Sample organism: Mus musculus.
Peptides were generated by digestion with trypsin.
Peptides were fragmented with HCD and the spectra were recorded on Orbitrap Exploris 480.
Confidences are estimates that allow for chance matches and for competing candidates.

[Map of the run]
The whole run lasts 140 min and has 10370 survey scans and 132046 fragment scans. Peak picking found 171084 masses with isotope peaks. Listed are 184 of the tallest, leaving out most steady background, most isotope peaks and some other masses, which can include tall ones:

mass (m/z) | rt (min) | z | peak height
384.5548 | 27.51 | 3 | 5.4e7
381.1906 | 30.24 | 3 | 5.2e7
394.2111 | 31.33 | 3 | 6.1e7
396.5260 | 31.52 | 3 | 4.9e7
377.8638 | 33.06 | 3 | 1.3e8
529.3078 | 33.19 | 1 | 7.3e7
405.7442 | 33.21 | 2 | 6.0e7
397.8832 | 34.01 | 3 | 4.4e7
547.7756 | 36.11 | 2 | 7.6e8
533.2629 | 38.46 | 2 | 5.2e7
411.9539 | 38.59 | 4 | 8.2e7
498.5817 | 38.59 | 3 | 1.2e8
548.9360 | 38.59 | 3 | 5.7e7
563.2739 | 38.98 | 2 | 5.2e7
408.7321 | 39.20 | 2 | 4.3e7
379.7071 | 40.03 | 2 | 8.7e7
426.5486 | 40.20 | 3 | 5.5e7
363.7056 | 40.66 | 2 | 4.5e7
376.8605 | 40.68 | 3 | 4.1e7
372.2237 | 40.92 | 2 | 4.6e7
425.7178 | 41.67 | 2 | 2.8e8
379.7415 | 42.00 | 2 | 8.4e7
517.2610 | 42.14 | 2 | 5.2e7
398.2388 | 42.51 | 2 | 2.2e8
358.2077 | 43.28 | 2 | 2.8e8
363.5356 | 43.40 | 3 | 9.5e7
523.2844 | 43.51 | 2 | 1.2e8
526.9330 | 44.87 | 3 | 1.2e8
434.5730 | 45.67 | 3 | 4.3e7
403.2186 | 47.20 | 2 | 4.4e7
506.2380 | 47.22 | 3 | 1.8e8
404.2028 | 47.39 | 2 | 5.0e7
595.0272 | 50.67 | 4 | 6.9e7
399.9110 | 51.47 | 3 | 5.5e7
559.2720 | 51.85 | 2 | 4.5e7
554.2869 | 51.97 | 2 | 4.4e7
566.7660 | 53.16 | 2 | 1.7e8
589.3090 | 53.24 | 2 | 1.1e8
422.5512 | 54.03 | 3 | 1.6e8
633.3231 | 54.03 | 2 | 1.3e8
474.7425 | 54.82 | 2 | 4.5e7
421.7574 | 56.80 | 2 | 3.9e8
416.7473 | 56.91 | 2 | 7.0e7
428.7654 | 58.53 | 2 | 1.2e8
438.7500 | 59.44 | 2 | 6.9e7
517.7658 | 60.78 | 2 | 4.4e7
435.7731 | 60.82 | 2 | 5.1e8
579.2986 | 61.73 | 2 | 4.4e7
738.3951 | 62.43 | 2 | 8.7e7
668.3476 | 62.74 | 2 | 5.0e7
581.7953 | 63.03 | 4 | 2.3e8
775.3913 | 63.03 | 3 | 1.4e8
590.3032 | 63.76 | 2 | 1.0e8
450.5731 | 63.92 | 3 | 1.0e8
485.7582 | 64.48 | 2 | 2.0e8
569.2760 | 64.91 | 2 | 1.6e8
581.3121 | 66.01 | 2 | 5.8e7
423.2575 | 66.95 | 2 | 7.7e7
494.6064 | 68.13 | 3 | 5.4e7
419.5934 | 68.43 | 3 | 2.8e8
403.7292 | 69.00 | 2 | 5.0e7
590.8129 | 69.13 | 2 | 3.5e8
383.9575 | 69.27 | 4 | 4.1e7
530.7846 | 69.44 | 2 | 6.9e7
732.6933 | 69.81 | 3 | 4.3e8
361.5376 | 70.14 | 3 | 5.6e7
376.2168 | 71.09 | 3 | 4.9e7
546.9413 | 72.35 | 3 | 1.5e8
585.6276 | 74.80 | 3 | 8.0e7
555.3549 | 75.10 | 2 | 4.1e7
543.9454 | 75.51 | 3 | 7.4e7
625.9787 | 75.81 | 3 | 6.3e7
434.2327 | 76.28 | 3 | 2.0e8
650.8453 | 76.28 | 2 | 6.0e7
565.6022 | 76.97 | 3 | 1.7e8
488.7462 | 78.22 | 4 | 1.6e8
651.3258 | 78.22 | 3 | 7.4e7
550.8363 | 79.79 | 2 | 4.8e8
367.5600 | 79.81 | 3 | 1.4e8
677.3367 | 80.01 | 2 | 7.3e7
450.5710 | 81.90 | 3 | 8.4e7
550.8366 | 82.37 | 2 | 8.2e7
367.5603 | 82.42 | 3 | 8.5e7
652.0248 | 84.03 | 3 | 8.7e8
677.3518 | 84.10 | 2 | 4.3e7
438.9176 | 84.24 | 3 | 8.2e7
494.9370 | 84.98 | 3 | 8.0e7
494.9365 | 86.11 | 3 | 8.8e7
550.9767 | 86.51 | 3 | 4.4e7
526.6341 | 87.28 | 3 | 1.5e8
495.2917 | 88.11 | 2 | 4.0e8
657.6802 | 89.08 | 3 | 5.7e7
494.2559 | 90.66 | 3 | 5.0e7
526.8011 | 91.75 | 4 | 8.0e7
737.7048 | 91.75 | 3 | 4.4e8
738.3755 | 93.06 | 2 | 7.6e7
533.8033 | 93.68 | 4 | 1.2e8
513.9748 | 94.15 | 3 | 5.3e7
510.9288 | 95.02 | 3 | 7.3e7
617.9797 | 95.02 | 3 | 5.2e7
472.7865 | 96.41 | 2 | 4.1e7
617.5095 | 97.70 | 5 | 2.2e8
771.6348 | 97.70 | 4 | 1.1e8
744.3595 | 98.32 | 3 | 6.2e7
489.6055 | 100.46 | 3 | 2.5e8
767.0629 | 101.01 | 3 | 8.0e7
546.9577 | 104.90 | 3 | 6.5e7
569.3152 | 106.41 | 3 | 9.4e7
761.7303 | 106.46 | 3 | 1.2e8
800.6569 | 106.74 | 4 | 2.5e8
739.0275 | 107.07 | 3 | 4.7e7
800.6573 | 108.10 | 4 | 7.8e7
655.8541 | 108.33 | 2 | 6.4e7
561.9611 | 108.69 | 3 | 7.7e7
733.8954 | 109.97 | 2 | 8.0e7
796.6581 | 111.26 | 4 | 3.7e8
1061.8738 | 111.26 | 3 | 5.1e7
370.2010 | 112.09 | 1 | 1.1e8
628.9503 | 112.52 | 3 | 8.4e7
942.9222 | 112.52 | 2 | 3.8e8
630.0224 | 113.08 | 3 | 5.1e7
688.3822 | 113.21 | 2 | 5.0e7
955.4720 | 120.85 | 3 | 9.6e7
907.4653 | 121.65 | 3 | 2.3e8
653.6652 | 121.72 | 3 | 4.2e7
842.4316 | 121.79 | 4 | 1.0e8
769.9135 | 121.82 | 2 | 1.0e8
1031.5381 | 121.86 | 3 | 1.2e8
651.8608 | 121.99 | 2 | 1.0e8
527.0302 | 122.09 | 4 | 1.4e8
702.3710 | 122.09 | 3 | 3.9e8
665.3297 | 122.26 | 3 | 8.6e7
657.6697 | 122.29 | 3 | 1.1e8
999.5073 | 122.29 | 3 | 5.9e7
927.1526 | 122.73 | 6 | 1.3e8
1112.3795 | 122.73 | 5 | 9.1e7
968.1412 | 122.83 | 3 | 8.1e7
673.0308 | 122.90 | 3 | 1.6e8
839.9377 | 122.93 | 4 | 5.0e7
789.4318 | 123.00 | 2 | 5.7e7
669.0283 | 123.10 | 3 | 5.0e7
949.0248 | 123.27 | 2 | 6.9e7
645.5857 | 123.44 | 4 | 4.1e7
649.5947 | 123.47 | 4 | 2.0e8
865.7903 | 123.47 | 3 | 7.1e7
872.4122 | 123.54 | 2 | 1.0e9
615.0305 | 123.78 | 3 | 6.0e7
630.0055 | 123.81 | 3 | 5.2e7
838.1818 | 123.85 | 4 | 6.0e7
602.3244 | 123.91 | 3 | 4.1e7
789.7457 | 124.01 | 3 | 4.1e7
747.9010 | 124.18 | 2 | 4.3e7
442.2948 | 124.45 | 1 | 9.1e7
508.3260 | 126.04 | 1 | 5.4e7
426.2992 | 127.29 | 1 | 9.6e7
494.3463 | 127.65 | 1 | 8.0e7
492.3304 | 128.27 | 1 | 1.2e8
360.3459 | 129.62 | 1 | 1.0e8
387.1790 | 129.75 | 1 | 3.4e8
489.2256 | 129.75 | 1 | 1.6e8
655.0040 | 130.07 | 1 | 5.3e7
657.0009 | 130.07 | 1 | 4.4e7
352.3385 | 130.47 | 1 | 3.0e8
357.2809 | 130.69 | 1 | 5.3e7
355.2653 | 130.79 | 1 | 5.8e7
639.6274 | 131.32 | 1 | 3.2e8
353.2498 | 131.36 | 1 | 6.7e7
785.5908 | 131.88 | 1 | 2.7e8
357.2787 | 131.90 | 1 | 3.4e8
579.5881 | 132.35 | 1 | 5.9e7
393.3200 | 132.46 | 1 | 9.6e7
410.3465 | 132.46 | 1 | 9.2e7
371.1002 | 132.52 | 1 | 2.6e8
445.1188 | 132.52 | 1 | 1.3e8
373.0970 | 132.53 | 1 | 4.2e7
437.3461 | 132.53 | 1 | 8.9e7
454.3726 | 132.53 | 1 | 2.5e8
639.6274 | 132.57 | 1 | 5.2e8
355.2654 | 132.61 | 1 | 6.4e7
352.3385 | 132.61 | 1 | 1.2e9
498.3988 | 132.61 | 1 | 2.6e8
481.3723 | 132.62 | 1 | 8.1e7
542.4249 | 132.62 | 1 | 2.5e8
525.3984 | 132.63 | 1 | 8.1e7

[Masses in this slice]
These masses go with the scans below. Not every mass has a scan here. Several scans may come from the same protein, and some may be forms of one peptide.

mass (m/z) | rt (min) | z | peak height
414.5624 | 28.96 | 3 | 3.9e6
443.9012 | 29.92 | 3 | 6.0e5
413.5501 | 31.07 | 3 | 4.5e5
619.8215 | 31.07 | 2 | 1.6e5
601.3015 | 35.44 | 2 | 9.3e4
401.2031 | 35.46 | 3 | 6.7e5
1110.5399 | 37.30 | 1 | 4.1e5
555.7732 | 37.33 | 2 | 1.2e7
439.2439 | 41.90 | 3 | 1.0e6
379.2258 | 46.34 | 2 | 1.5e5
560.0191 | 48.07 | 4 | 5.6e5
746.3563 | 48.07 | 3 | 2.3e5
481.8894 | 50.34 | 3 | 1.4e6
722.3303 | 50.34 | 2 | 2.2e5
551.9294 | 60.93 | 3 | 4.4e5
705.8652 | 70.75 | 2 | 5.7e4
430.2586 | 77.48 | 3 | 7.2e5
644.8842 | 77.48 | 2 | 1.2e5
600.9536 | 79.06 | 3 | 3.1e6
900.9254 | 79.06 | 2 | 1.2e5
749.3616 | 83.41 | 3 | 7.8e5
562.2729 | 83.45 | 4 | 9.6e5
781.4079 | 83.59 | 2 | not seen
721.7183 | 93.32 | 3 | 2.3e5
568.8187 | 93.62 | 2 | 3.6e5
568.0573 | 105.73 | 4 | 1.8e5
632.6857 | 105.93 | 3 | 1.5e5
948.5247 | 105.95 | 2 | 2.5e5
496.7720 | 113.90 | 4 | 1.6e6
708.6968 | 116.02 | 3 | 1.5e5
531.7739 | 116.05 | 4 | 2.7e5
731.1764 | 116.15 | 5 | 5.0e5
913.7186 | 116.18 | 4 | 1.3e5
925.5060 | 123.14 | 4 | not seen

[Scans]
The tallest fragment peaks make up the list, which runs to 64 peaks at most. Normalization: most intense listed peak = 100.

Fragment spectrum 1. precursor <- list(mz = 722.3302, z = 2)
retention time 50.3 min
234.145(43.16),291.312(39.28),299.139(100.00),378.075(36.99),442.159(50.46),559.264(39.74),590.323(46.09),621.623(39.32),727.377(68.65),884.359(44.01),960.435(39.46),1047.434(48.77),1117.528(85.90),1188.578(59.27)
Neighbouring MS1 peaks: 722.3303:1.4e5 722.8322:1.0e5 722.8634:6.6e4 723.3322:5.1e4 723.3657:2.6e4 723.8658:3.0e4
Candidate: YYDFQHQEVSK (firm)
From: 2'-5'-oligoadenylate synthase 1A (Oas1a, P11928)
Fragment matches: 234.145: y2 | 590.323: y5 | 727.377: y6 | 1117.528: y9 | 559.264: y9(2+) | 442.159: b3 | 299.139: a2

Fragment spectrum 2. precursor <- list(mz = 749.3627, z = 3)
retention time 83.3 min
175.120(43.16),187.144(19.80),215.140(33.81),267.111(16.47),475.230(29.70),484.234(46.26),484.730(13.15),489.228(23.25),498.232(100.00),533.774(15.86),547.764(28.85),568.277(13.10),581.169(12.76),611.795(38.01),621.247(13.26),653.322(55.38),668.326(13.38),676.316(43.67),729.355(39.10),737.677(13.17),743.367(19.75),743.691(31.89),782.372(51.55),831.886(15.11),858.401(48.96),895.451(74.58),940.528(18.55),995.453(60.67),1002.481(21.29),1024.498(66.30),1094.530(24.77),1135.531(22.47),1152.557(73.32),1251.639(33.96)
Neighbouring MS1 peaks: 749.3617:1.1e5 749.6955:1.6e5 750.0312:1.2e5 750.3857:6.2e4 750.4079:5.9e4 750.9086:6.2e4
Candidate: ELSQRDEHVQELESYIDR (firm)
From: Rab11 family-interacting protein 5 (Rab11fip5, Q8R361)
Fragment matches: 175.120: y1 | 653.322: y5 | 782.372: y6 | 895.451: y7 | 1024.498: y8 | 1152.557: y9 | 1251.639: y10 | 1002.481: y16(2+) | 729.355: b6 | 858.401: b7 | 995.453: b8 | 498.232: b8(2+) | 1094.530: b9 | 547.764: b9(2+) | 611.795: b10(2+) | 676.316: b11(2+) | 1135.531: y9-17 | 568.277: y9-17(2+) | 489.228: b8-18(2+) | 831.886: b14-18(2+) | 215.140: a2 | 743.367: precursor-18(3+) | 743.691: precursor-17(3+) | 267.111: int(EH)

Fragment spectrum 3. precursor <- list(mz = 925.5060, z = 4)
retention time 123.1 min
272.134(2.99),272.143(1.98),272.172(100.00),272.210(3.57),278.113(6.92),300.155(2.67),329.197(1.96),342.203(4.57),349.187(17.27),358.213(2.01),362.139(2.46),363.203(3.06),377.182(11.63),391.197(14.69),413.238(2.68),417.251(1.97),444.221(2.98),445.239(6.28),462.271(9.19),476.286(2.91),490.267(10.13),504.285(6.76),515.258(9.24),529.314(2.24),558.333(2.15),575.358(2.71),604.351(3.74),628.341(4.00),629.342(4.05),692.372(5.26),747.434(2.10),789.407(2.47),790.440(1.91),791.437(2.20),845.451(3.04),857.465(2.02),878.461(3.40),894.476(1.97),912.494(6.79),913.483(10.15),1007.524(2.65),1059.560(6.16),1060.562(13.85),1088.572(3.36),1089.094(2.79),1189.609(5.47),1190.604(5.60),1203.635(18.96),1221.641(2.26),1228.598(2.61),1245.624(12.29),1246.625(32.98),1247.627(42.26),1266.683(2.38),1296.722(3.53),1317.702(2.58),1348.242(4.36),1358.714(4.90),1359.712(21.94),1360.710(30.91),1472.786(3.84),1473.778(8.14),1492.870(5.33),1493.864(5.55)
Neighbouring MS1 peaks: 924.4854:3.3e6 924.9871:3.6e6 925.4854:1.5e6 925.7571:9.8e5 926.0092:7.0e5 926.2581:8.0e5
Candidate: LLDAVDTYIPVPTRDLDKPFLLPVESVYSIPGR (good)
From: Elongation factor Tu, mitochondrial (Tufm, Q8BFR5)
Fragment matches: 329.197: y3 | 529.314: y5 | 692.372: y6 | 791.437: y7 | 878.461: y8 | 1007.524: y9 | 1203.635: y11 | 1348.242: y24(2+) | 342.203: b3 | 413.238: b4 | 1088.572: y10-18
Probably mixed in: VGGYILGEFGNLIAGDPR [z=2] - 272.172: y2 | 377.182: b4 | 444.221: y4 | 490.267: b5 | 515.258: y5 | 628.341: y6 | 912.494: y9 | 1059.560: y10 | 1245.624: y12 | 1358.714: y13

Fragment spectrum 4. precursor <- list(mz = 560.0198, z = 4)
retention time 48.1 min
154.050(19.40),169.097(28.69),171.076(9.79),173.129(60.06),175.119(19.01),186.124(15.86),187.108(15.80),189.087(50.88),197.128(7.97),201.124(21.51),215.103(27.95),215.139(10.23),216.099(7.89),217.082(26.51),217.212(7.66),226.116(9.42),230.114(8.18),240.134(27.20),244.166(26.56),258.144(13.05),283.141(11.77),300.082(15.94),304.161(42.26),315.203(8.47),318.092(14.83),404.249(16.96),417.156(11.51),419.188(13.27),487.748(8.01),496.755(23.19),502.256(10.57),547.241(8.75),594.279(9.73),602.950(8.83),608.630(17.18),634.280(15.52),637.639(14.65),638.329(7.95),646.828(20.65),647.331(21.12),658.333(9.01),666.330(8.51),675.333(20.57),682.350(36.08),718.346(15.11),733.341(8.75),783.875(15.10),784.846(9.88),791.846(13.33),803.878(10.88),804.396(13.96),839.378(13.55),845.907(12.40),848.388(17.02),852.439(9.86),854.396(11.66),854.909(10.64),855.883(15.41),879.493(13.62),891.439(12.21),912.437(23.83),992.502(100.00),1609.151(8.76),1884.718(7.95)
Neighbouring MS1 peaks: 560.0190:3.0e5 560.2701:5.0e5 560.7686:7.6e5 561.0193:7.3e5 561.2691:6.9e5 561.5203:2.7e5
Candidate: VDSDITNEADGKPQTFDKEK (good)
From: Interferon-inducible GTPase 1 (Iigp1, Q9QZ85)
Fragment matches: 404.249: y3 | 992.502: y8 | 496.755: y8(2+) | 646.828: y11(2+) | 682.350: y12(2+) | 803.878: y14(2+) | 854.396: y15(2+) | 215.103: b2 | 417.156: b4 | 258.144: y2-18 | 502.256: y4-17 | 487.748: y8-18(2+) | 845.907: y15-17(2+) | 187.108: a2 | 300.082: int(DSD-18) | 318.092: int(DSD) | 647.331: y11(2+) iso1

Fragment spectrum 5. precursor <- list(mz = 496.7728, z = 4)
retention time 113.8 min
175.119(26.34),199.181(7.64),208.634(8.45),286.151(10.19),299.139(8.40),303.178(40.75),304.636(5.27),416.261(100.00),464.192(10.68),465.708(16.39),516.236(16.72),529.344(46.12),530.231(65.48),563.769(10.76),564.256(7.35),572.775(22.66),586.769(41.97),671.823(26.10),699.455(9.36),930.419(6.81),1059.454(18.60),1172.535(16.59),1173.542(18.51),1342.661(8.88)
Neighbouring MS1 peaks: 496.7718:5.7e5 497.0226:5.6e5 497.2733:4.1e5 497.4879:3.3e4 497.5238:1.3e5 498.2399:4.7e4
Candidate: YYHLTHDELIGLLLQR (firm)
From: Rab11 family-interacting protein 5 (Rab11fip5, Q8R361)
Fragment matches: 175.119: y1 | 303.178: y2 | 416.261: y3 | 208.634: y3(2+) | 529.344: y4 | 699.455: y6 | 464.192: b3 | 930.419: b7 | 465.708: b7(2+) | 1059.454: b8 | 530.231: b8(2+) | 1172.535: b9 | 586.769: b9(2+) | 671.823: b11(2+) | 286.151: y2-17 | 299.139: a2 | 1173.542: b9 iso1

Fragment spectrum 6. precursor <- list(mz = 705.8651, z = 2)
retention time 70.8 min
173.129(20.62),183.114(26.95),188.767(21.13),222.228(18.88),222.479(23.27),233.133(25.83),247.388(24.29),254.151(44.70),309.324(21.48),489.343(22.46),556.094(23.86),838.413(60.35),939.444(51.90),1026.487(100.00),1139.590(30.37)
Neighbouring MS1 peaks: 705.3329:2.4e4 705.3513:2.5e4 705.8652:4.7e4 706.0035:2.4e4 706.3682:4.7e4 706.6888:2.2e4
Candidate: LSALSTGSNEYLR (good)
From: Mitogen-activated protein kinase kinase kinase 5 (Map3k5, O35099)
Fragment matches: 838.413: y7 | 939.444: y8 | 1026.487: y9 | 1139.590: y10 | 183.114: b2-18 | 254.151: b3-18 | 173.129: a2

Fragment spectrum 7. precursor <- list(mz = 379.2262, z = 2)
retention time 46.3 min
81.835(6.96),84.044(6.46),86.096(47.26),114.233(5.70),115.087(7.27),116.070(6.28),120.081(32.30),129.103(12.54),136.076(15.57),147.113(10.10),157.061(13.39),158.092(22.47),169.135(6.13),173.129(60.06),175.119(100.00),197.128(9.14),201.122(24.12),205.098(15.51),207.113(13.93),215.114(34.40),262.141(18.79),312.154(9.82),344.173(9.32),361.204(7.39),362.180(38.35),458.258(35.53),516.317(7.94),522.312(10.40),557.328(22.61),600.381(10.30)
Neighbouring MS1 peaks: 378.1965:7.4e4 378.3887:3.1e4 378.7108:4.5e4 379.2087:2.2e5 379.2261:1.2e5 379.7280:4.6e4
Candidate: SLVPVDK (firm)
From: Nuclear autoantigen Sp-100 (Sp100, O35892) (or a close relative)
Fragment matches: 147.113: y1 | 262.141: y2 | 361.204: y3 | 458.258: y4 | 557.328: y5 | 201.122: b2 | 129.103: y1-18 | 173.129: a2 | 312.154: int(PVD) | 86.096: imm. L/I

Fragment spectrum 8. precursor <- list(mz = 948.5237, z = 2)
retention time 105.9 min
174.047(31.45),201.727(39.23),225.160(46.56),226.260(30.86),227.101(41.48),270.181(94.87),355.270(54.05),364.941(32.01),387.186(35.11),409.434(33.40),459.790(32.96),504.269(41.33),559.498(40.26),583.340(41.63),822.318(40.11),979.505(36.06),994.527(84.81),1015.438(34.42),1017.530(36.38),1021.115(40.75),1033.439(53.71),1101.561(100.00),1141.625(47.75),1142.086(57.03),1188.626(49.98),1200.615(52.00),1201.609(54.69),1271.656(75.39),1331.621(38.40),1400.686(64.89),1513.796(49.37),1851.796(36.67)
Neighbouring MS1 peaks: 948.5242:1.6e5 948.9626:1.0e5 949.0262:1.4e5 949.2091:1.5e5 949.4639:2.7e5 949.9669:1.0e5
Candidate: LGVILEAVNQNLQVEEK (good)
From: Gamma-parvin (Parvg, Q9ERD8)
Fragment matches: 504.269: y4 | 1101.561: y9 | 1200.615: y10 | 1271.656: y11 | 1400.686: y12 | 1513.796: y13 | 270.181: b3 | 387.186: y3-18 | 1201.609: y10 iso1

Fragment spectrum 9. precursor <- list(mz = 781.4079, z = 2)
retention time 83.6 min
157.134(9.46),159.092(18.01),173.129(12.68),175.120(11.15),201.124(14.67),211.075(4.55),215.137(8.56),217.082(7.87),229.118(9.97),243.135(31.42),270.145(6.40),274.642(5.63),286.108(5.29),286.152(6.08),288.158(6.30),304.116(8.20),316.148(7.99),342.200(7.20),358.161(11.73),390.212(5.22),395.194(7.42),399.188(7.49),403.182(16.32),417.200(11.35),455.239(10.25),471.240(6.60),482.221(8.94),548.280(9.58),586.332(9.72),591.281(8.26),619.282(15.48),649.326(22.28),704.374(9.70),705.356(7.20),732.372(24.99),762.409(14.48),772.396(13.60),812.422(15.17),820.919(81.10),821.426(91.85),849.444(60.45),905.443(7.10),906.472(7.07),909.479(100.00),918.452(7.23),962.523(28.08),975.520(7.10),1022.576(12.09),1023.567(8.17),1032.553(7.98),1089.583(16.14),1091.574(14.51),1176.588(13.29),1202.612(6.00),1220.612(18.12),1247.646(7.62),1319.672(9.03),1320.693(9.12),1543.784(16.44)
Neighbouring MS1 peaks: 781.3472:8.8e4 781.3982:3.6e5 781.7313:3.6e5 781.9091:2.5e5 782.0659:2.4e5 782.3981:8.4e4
Candidate: LEVEEISLTSASQR (firm)
From: Gamma-parvin (Parvg, Q9ERD8)
Fragment matches: 175.120: y1 | 390.212: y3 | 548.280: y5 | 649.326: y6 | 762.409: y7 | 849.444: y8 | 962.523: y9 | 1091.574: y10 | 1220.612: y11 | 1319.672: y12 | 243.135: b2 | 342.200: b3 | 471.240: b4 | 286.152: y2-17 | 1202.612: y11-18 | 215.137: a2 | 772.396: precursor-18(2+) | 358.161: int(EVE)

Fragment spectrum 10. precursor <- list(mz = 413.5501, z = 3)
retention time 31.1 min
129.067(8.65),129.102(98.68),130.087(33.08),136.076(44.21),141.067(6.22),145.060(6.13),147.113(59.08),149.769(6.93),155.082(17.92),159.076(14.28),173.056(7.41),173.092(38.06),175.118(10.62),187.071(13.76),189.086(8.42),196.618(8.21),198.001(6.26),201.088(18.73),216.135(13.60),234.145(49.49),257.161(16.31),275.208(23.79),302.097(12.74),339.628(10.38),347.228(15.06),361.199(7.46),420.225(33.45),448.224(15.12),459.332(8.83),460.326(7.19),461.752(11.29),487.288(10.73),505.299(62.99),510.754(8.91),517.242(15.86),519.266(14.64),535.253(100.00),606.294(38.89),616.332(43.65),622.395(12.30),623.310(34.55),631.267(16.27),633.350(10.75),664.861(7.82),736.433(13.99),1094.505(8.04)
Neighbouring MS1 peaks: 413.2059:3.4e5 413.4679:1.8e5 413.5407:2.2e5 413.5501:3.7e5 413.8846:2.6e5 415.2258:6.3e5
Candidate: KGAYDAQGTLSK (firm)
From: Isoform 4 of Myelin basic protein (Mbp, P04370-4) (or a close relative)
Fragment matches: 147.113: y1 | 234.145: y2 | 347.228: y3 | 505.299: y5 | 633.350: y6 | 257.161: b3 | 420.225: b4 | 535.253: b5 | 606.294: b6 | 129.102: y1-18 | 130.087: y1-17 | 216.135: y2-18 | 487.288: y5-18 | 616.332: y6-17 | 517.242: b5-18 | 129.067: int(GA) | 141.067: int(GT-18) | 159.076: int(GT) | 187.071: int(DA) | 136.076: imm. Y

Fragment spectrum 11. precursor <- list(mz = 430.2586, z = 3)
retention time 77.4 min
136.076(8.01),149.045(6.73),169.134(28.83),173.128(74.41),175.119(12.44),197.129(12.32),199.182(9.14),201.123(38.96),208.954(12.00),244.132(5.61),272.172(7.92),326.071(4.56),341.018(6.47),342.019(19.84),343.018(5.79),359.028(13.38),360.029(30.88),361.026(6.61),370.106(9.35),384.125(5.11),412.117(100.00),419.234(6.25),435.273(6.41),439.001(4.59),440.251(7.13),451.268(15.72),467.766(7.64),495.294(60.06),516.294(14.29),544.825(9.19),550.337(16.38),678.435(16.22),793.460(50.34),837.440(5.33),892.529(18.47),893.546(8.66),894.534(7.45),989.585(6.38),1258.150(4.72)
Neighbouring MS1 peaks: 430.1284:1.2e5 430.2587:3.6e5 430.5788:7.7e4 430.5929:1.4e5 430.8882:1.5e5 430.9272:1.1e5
Compared with scan 7, the neutral mass is about 531.32 Da heavier. The peaks in common include that scan's b2. Moved by the same mass: scan 7's y1 to 678.435 (y5 here), y2 to 793.460 (y6 here), y3 to 892.529 (y7 here), y4 to 989.585 (y8 here).
Candidate: SLVPVDKVIYR (firm)
From: Nuclear autoantigen Sp-100 (Sp100, O35892) (or a close relative)
Fragment matches: 175.119: y1 | 451.268: y3 | 550.337: y4 | 678.435: y5 | 793.460: y6 | 892.529: y7 | 989.585: y8 | 495.294: y8(2+) | 544.825: y9(2+) | 201.123: b2 | 173.128: a2 | 169.134: int(VP-28) | 197.129: int(VP) | 244.132: int(DK) | 440.251: int(PVDK) | 136.076: imm. Y

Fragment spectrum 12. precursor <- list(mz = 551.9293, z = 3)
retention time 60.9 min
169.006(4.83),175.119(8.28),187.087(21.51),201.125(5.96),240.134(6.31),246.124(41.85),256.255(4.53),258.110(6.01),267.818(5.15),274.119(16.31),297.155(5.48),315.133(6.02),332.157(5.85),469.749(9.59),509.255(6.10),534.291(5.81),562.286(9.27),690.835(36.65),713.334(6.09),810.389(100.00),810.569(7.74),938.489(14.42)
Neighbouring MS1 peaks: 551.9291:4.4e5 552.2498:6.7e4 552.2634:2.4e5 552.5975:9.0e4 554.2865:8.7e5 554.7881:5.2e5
Candidate: SWGAEGQKPGFGYGGR (good)
From: Isoform 4 of Myelin basic protein (Mbp, P04370-4) (or a close relative)
Fragment matches: 175.119: y1 | 713.334: y7 | 810.389: y8 | 938.489: y9 | 469.749: y9(2+) | 562.286: y11(2+) | 690.835: y14(2+) | 274.119: b2 | 246.124: a2 | 258.110: int(GAE)

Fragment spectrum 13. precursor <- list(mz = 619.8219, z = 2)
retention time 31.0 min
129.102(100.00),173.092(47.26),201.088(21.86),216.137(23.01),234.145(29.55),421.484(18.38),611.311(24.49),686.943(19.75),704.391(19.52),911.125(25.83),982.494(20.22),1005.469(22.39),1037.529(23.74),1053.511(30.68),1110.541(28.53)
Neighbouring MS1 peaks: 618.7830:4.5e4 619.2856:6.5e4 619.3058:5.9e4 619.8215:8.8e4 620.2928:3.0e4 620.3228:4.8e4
Candidate: KGAYDAQGTLSK (good)
From: Isoform 4 of Myelin basic protein (Mbp, P04370-4) (or a close relative)
Fragment matches: 234.145: y2 | 704.391: y7 | 1053.511: y10 | 1110.541: y11 | 129.102: y1-18 | 216.137: y2-18 | 611.311: precursor-17(2+)

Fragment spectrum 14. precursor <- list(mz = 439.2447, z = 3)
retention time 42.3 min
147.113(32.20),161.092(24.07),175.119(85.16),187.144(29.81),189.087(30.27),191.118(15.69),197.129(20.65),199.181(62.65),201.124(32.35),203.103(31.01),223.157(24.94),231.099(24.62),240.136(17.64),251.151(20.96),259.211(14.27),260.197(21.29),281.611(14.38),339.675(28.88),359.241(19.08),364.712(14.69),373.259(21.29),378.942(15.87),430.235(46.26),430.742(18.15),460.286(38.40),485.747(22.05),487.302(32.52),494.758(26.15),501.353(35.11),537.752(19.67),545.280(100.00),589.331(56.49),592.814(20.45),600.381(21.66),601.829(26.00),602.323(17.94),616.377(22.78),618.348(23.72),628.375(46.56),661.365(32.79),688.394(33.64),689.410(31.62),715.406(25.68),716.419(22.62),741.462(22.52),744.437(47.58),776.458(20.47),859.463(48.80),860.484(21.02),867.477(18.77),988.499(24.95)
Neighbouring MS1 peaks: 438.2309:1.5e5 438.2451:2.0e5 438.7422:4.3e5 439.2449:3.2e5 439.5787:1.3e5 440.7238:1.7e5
Candidate: ILTEDQDKVVR (firm)
From: Mitogen-activated protein kinase kinase kinase 5 (Map3k5, O35099)
Fragment matches: 175.119: y1 | 373.259: y3 | 501.353: y4 | 616.377: y5 | 744.437: y6 | 859.463: y7 | 430.235: y7(2+) | 988.499: y8 | 494.758: y8(2+) | 545.280: y9(2+) | 601.829: y10(2+) | 485.747: y8-18(2+) | 592.814: y10-18(2+) | 199.181: a2
Probably mixed in: TSVETALR [z=2] - 189.087: b2 | 359.241: y3 | 460.286: y4 | 589.331: y5 | 688.394: y6

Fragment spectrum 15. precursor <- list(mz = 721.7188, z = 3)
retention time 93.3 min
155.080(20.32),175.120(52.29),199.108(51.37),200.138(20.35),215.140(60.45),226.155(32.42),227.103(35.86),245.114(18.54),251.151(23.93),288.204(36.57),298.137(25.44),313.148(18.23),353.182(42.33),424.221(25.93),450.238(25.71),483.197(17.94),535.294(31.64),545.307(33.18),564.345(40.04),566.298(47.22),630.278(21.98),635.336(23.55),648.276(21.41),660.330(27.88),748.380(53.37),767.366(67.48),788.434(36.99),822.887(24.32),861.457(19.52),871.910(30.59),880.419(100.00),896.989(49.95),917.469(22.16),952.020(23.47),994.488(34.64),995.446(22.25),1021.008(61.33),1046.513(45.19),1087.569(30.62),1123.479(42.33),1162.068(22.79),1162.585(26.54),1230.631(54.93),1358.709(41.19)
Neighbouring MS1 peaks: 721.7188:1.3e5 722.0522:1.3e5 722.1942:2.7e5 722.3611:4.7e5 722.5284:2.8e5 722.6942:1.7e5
Candidate: ELQALLHQAIEEKDQEIR (firm)
From: Mitogen-activated protein kinase kinase kinase 5 (Map3k5, O35099)
Fragment matches: 175.120: y1 | 288.204: y2 | 545.307: y4 | 660.330: y5 | 788.434: y6 | 917.469: y7 | 1046.513: y8 | 1230.631: y10 | 1358.709: y11 | 748.380: y12(2+) | 861.457: y14(2+) | 896.989: y15(2+) | 450.238: y7-18(2+) | 952.020: y16-18(2+) | 353.182: b3-18 | 424.221: b4-18 | 215.140: a2 | 251.151: int(LH)

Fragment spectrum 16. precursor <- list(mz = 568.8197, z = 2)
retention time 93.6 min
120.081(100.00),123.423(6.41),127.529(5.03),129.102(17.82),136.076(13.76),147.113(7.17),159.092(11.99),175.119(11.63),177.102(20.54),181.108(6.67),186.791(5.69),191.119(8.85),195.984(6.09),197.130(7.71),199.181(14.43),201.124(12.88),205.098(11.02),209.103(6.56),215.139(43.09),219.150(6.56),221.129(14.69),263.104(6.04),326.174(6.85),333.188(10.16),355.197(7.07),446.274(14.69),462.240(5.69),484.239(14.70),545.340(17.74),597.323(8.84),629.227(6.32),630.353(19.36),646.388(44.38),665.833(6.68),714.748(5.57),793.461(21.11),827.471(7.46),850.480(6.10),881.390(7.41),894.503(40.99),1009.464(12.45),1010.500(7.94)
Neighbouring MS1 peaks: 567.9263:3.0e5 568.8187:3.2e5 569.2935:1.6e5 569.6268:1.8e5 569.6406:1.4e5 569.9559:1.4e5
Candidate: EITFTVLASR (firm)
From: Intercellular adhesion molecule 1 (Icam1, P13597)
Fragment matches: 175.119: y1 | 333.188: y3 | 446.274: y4 | 545.340: y5 | 646.388: y6 | 793.461: y7 | 894.503: y8 | 326.174: b3-18 | 215.139: a2 | 201.124: int(TV) | 120.081: imm. F

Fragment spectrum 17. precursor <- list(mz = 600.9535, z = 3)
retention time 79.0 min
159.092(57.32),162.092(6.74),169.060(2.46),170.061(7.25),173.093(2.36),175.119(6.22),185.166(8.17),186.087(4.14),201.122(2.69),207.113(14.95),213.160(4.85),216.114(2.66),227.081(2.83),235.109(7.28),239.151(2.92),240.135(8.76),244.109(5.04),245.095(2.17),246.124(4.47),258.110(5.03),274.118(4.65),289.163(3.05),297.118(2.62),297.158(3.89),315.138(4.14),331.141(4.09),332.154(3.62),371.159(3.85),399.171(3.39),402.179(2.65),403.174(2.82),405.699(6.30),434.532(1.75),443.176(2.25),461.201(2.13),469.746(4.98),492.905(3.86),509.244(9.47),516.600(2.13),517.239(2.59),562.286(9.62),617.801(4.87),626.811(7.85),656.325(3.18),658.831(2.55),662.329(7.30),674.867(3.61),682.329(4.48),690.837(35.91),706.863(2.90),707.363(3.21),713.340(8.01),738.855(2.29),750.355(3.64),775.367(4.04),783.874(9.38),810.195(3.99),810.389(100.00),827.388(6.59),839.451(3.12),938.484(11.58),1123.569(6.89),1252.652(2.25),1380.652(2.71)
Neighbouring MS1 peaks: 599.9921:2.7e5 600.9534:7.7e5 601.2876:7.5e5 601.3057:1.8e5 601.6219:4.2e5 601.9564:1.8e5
Relative to scan 12, the neutral mass is about 147.07 Da heavier. Shared peaks include scan 12's y1, y7, y8, y9, y9(2+), y11(2+) and y14(2+).
Candidate: FSWGAEGQKPGFGYGGR (firm)
From: Isoform 4 of Myelin basic protein (Mbp, P04370-4) (or a close relative)
Fragment matches: 175.119: y1 | 289.163: y3 | 509.244: y5 | 656.325: y6 | 713.340: y7 | 810.389: y8 | 405.699: y8(2+) | 938.484: y9 | 469.746: y9(2+) | 1123.569: y11 | 562.286: y11(2+) | 626.811: y12(2+) | 662.329: y13(2+) | 1380.652: y14 | 690.837: y14(2+) | 783.874: y15(2+) | 827.388: y16(2+) | 235.109: b2 | 617.801: y12-18(2+) | 682.329: y14-17(2+) | 775.367: y15-17(2+) | 403.174: b3-18 | 207.113: a2 | 186.087: int(GQ) | 216.114: int(WG-28) | 244.109: int(WG) | 246.124: int(SW-28) | 258.110: int(GAE) | 274.118: int(SW) | 331.141: int(SWG) | 402.179: int(SWGA) | 159.092: imm. W

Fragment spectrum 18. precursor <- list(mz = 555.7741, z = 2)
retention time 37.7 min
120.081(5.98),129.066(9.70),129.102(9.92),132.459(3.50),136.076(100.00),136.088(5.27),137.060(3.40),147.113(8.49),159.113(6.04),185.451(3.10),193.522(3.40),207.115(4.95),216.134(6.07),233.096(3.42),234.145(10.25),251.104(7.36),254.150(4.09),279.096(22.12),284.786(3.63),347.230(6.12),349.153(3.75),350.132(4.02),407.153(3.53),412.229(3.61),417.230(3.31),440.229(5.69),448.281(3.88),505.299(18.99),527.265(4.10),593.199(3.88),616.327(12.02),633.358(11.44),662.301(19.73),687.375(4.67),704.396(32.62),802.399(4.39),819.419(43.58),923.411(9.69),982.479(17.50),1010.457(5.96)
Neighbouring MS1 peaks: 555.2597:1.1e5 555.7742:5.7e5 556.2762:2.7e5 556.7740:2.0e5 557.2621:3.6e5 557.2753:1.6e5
Against scan 10, this peptide measures about 128.09 Da lighter. The peaks in common include scan 10's y1, y2, y3, y5 and y6. Moved by the same mass: that scan's b3 to 129.066 (b2 here), b5 to 407.153 (b4 here).
Candidate: GAYDAQGTLSK (firm)
From: Isoform 4 of Myelin basic protein (Mbp, P04370-4) (or a close relative)
Fragment matches: 147.113: y1 | 234.145: y2 | 347.230: y3 | 448.281: y4 | 505.299: y5 | 633.358: y6 | 704.396: y7 | 819.419: y8 | 982.479: y9 | 527.265: y10(2+) | 129.066: b2 | 407.153: b4 | 129.102: y1-18 | 216.134: y2-18 | 616.327: y6-17 | 687.375: y7-17 | 802.399: y8-17 | 251.104: int(YD-28) | 279.096: int(YD) | 136.076: imm. Y

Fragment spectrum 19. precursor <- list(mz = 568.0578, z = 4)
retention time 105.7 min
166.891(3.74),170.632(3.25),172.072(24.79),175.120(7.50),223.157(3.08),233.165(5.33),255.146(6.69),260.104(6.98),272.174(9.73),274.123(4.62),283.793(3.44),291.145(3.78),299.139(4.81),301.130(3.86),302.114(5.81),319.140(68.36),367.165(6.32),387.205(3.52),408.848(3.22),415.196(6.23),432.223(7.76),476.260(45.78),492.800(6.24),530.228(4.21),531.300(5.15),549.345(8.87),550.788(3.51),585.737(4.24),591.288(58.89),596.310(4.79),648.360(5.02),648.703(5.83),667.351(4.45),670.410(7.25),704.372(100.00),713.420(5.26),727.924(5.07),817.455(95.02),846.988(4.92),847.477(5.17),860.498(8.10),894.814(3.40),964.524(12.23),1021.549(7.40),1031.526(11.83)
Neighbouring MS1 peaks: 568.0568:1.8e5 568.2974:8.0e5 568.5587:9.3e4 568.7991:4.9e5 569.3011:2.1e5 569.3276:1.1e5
Candidate: YYHLTHDELIGLLLQRER (good)
From: Rab11 family-interacting protein 5 (Rab11fip5, Q8R361)
Fragment matches: 175.120: y1 | 492.800: y8(2+) | 549.345: y9(2+) | 670.410: y11(2+) | 727.924: y12(2+) | 531.300: y13(3+) | 846.988: y14(2+) | 648.360: y16(3+) | 530.228: b8(2+) | 299.139: a2

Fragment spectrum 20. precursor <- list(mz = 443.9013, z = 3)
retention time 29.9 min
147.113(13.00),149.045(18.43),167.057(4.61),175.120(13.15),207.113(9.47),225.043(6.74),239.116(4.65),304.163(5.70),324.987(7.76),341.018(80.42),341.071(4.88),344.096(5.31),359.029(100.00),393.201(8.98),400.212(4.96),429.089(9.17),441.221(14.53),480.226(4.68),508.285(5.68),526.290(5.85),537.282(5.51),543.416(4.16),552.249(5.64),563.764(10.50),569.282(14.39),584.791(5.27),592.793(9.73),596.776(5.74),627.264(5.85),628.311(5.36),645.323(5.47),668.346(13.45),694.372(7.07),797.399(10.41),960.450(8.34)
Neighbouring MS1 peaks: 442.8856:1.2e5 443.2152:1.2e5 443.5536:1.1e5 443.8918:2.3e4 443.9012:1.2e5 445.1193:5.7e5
Candidate: KQLYEVQHER (firm)
From: 2'-5'-oligoadenylate synthase 1A (Oas1a, P11928)
Fragment matches: 175.120: y1 | 304.163: y2 | 441.221: y3 | 569.282: y4 | 668.346: y5 | 797.399: y6 | 960.450: y7 | 537.282: y8(2+) | 552.249: y4-17 | 592.793: y9-17(2+) | 645.323: b5-17

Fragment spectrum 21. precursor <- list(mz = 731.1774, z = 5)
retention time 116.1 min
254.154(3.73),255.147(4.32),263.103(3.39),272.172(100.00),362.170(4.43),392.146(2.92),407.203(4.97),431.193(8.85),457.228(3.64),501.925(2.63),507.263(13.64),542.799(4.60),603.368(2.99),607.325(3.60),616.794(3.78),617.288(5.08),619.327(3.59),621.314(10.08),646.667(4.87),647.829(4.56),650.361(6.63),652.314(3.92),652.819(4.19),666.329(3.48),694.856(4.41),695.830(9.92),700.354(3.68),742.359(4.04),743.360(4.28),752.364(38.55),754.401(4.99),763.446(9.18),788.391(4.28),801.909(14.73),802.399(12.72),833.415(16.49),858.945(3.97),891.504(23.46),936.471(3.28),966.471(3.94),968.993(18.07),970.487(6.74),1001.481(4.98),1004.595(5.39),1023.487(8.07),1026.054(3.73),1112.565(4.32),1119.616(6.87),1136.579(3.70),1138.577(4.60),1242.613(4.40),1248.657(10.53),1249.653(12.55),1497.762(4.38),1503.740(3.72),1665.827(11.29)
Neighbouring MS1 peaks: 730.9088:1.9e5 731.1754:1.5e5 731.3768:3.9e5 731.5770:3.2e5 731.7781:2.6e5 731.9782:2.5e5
Candidate: LSAPHLHQEVEFDVLPAFDVLGHVNTSSKPDPR (good)
From: 2'-5'-oligoadenylate synthase 1A (Oas1a, P11928)
Fragment matches: 272.172: y2 | 1001.481: y9 | 619.327: y11(2+) | 647.829: y12(2+) | 968.993: y18(2+) | 507.263: b9(2+) | 1112.565: b10 | 621.314: b11(2+) | 694.856: b12(2+) | 1503.740: b13 | 752.364: b13(2+) | 801.909: b14(2+) | 255.147: y2-17 | 802.399: y15-18(2+) | 254.154: b3-18 | 743.360: b13-18(2+) | 263.103: int(FD) | 362.170: int(FDV) | 392.146: int(EFD) | 431.193: int(PAFD) | 742.359: int(PHLHQE)
Probably mixed in: VLEDIQLNLFTR [z=2] - 457.228: b4 | 650.361: y5 | 763.446: y6 | 891.504: y7 | 1004.595: y8 | 1119.616: y9 | 1248.657: y10

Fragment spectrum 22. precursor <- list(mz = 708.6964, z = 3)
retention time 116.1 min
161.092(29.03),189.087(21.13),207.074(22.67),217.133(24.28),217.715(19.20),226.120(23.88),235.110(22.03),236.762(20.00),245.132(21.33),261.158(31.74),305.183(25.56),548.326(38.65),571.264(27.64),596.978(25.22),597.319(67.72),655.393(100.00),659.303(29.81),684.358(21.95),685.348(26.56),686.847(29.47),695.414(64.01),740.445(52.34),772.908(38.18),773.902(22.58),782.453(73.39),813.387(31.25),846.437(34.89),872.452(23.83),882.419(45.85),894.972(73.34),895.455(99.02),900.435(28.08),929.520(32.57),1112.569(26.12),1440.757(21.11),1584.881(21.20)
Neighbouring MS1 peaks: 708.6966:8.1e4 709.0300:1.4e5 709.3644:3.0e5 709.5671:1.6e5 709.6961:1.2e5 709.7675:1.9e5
Candidate: STFPFLESLRDHEFITGK (good)
From: Nuclear autoantigen Sp-100 (Sp100, O35892)
Fragment matches: 305.183: y3 | 772.908: y13(2+) | 846.437: y14(2+) | 894.972: y15(2+) | 596.978: y15(3+) | 189.087: b2 | 161.092: a2

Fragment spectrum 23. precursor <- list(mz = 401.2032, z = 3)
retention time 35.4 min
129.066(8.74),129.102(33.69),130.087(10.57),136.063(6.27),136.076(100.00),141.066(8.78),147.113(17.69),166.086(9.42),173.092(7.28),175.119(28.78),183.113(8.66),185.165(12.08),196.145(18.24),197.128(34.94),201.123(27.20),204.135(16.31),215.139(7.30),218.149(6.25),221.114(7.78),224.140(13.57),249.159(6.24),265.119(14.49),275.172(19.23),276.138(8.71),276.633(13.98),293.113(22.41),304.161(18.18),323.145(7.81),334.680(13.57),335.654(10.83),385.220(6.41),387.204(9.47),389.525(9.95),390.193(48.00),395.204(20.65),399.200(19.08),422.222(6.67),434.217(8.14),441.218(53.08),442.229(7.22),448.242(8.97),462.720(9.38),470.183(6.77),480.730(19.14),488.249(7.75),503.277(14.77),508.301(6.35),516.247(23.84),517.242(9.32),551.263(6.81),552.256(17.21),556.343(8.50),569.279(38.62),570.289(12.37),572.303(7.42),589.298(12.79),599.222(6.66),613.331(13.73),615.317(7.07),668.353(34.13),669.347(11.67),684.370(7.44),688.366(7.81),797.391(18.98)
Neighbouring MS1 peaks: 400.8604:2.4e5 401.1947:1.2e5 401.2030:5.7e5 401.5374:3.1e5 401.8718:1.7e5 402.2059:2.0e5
Compared with scan 20, the neutral mass is about 128.09 Da lighter. The peaks in common include that scan's y1, y2, y3, y4, y5 and y6.
Candidate: QLYEVQHER (firm)
From: 2'-5'-oligoadenylate synthase 1A (Oas1a, P11928)
Fragment matches: 175.119: y1 | 304.161: y2 | 441.218: y3 | 221.114: y3(2+) | 569.279: y4 | 668.353: y5 | 334.680: y5(2+) | 797.391: y6 | 399.200: y6(2+) | 480.730: y7(2+) | 551.263: y4-18 | 552.256: y4-17 | 276.138: y4-18(2+) | 276.633: y4-17(2+) | 390.193: y6-18(2+) | 224.140: b2-18 | 387.204: b3-18 | 516.247: b4-18 | 615.317: b5-18 | 395.204: precursor-18(3+) | 265.119: int(YE-28) | 293.113: int(YE) | 136.076: imm. Y
Probably mixed in: ANHM[+15.9949]EVLDAGK [z=3] - 147.113: y1 | 204.135: y2 | 275.172: y3 | 323.145: b3 | 470.183: b4 | 599.222: b5

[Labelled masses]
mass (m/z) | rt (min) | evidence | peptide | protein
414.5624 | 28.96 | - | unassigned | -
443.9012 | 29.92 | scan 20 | KQLYEVQHER | Oas1a
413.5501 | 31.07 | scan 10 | KGAYDAQGTLSK | Mbp (or a close relative)
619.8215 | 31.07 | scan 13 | KGAYDAQGTLSK | Mbp (or a close relative)
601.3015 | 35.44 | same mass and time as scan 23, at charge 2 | QLYEVQHER | Oas1a
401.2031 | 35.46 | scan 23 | QLYEVQHER | Oas1a
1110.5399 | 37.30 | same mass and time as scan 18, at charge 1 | GAYDAQGTLSK | Mbp (or a close relative)
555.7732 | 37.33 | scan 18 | GAYDAQGTLSK | Mbp (or a close relative)
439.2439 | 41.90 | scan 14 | ILTEDQDKVVR | Map3k5
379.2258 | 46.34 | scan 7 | SLVPVDK | Sp100 (or a close relative)
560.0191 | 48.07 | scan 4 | VDSDITNEADGKPQTFDKEK | Iigp1
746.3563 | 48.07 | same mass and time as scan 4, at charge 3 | VDSDITNEADGKPQTFDKEK | Iigp1
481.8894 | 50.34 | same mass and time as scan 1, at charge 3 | YYDFQHQEVSK | Oas1a
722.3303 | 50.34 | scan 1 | YYDFQHQEVSK | Oas1a
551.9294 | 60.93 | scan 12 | SWGAEGQKPGFGYGGR | Mbp (or a close relative)
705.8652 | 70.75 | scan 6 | LSALSTGSNEYLR | Map3k5
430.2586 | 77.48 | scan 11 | SLVPVDKVIYR | Sp100 (or a close relative)
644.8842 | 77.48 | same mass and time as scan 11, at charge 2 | SLVPVDKVIYR | Sp100 (or a close relative)
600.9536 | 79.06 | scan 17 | FSWGAEGQKPGFGYGGR | Mbp (or a close relative)
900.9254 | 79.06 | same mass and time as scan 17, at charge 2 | FSWGAEGQKPGFGYGGR | Mbp (or a close relative)
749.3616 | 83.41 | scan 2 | ELSQRDEHVQELESYIDR | Rab11fip5
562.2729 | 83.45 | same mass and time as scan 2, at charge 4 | ELSQRDEHVQELESYIDR | Rab11fip5
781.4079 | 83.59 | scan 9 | LEVEEISLTSASQR | Parvg
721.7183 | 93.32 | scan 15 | ELQALLHQAIEEKDQEIR | Map3k5
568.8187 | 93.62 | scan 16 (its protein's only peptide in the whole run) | EITFTVLASR | Icam1 (rests on one peptide)
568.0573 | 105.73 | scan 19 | YYHLTHDELIGLLLQRER | Rab11fip5
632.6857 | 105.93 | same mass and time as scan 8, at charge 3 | LGVILEAVNQNLQVEEK | Parvg
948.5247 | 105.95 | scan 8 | LGVILEAVNQNLQVEEK | Parvg
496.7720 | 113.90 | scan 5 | YYHLTHDELIGLLLQR | Rab11fip5
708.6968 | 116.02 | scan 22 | STFPFLESLRDHEFITGK | Sp100
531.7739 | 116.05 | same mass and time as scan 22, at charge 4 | STFPFLESLRDHEFITGK | Sp100
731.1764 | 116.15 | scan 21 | LSAPHLHQEVEFDVLPAFDVLGHVNTSSKPDPR | Oas1a
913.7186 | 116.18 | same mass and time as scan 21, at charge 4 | LSAPHLHQEVEFDVLPAFDVLGHVNTSSKPDPR | Oas1a
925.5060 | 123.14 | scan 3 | LLDAVDTYIPVPTRDLDKPFLLPVESVYSIPGR | Tufm

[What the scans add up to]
- Scans 1, 20, 21 and 23: 4 peptides of 2'-5'-oligoadenylate synthase 1A (Oas1a, P11928). These scans cover residues 105-114, 137-169 and 277-287 of its 367 residues.
- Scans 2, 5 and 19: 3 peptides of Rab11 family-interacting protein 5 (Rab11fip5, Q8R361). These scans cover residues 589-624 of its 645 residues.
- Scans 6, 14 and 15: 3 peptides of Mitogen-activated protein kinase kinase kinase 5 (Map3k5, O35099). These scans cover residues 958-970, 1064-1074 and 1272-1289 of its 1380 residues.
- Scans 7, 11 and 22: 3 peptides of Nuclear autoantigen Sp-100 (Sp100, O35892). These scans cover residues 42-59 and 70-80 of its 482 residues. 2 of the peptides could also come from a close relative.
- Scans 8 and 9: 2 peptides of Gamma-parvin (Parvg, Q9ERD8). These scans cover residues 90-103 and 106-122 of its 331 residues.
- Scans 10, 12, 13, 17 and 18: 4 peptides of Isoform 4 of Myelin basic protein (Mbp, P04370-4). These scans cover residues 138-154 and 166-177 of its 195 residues. Each could also come from a close relative.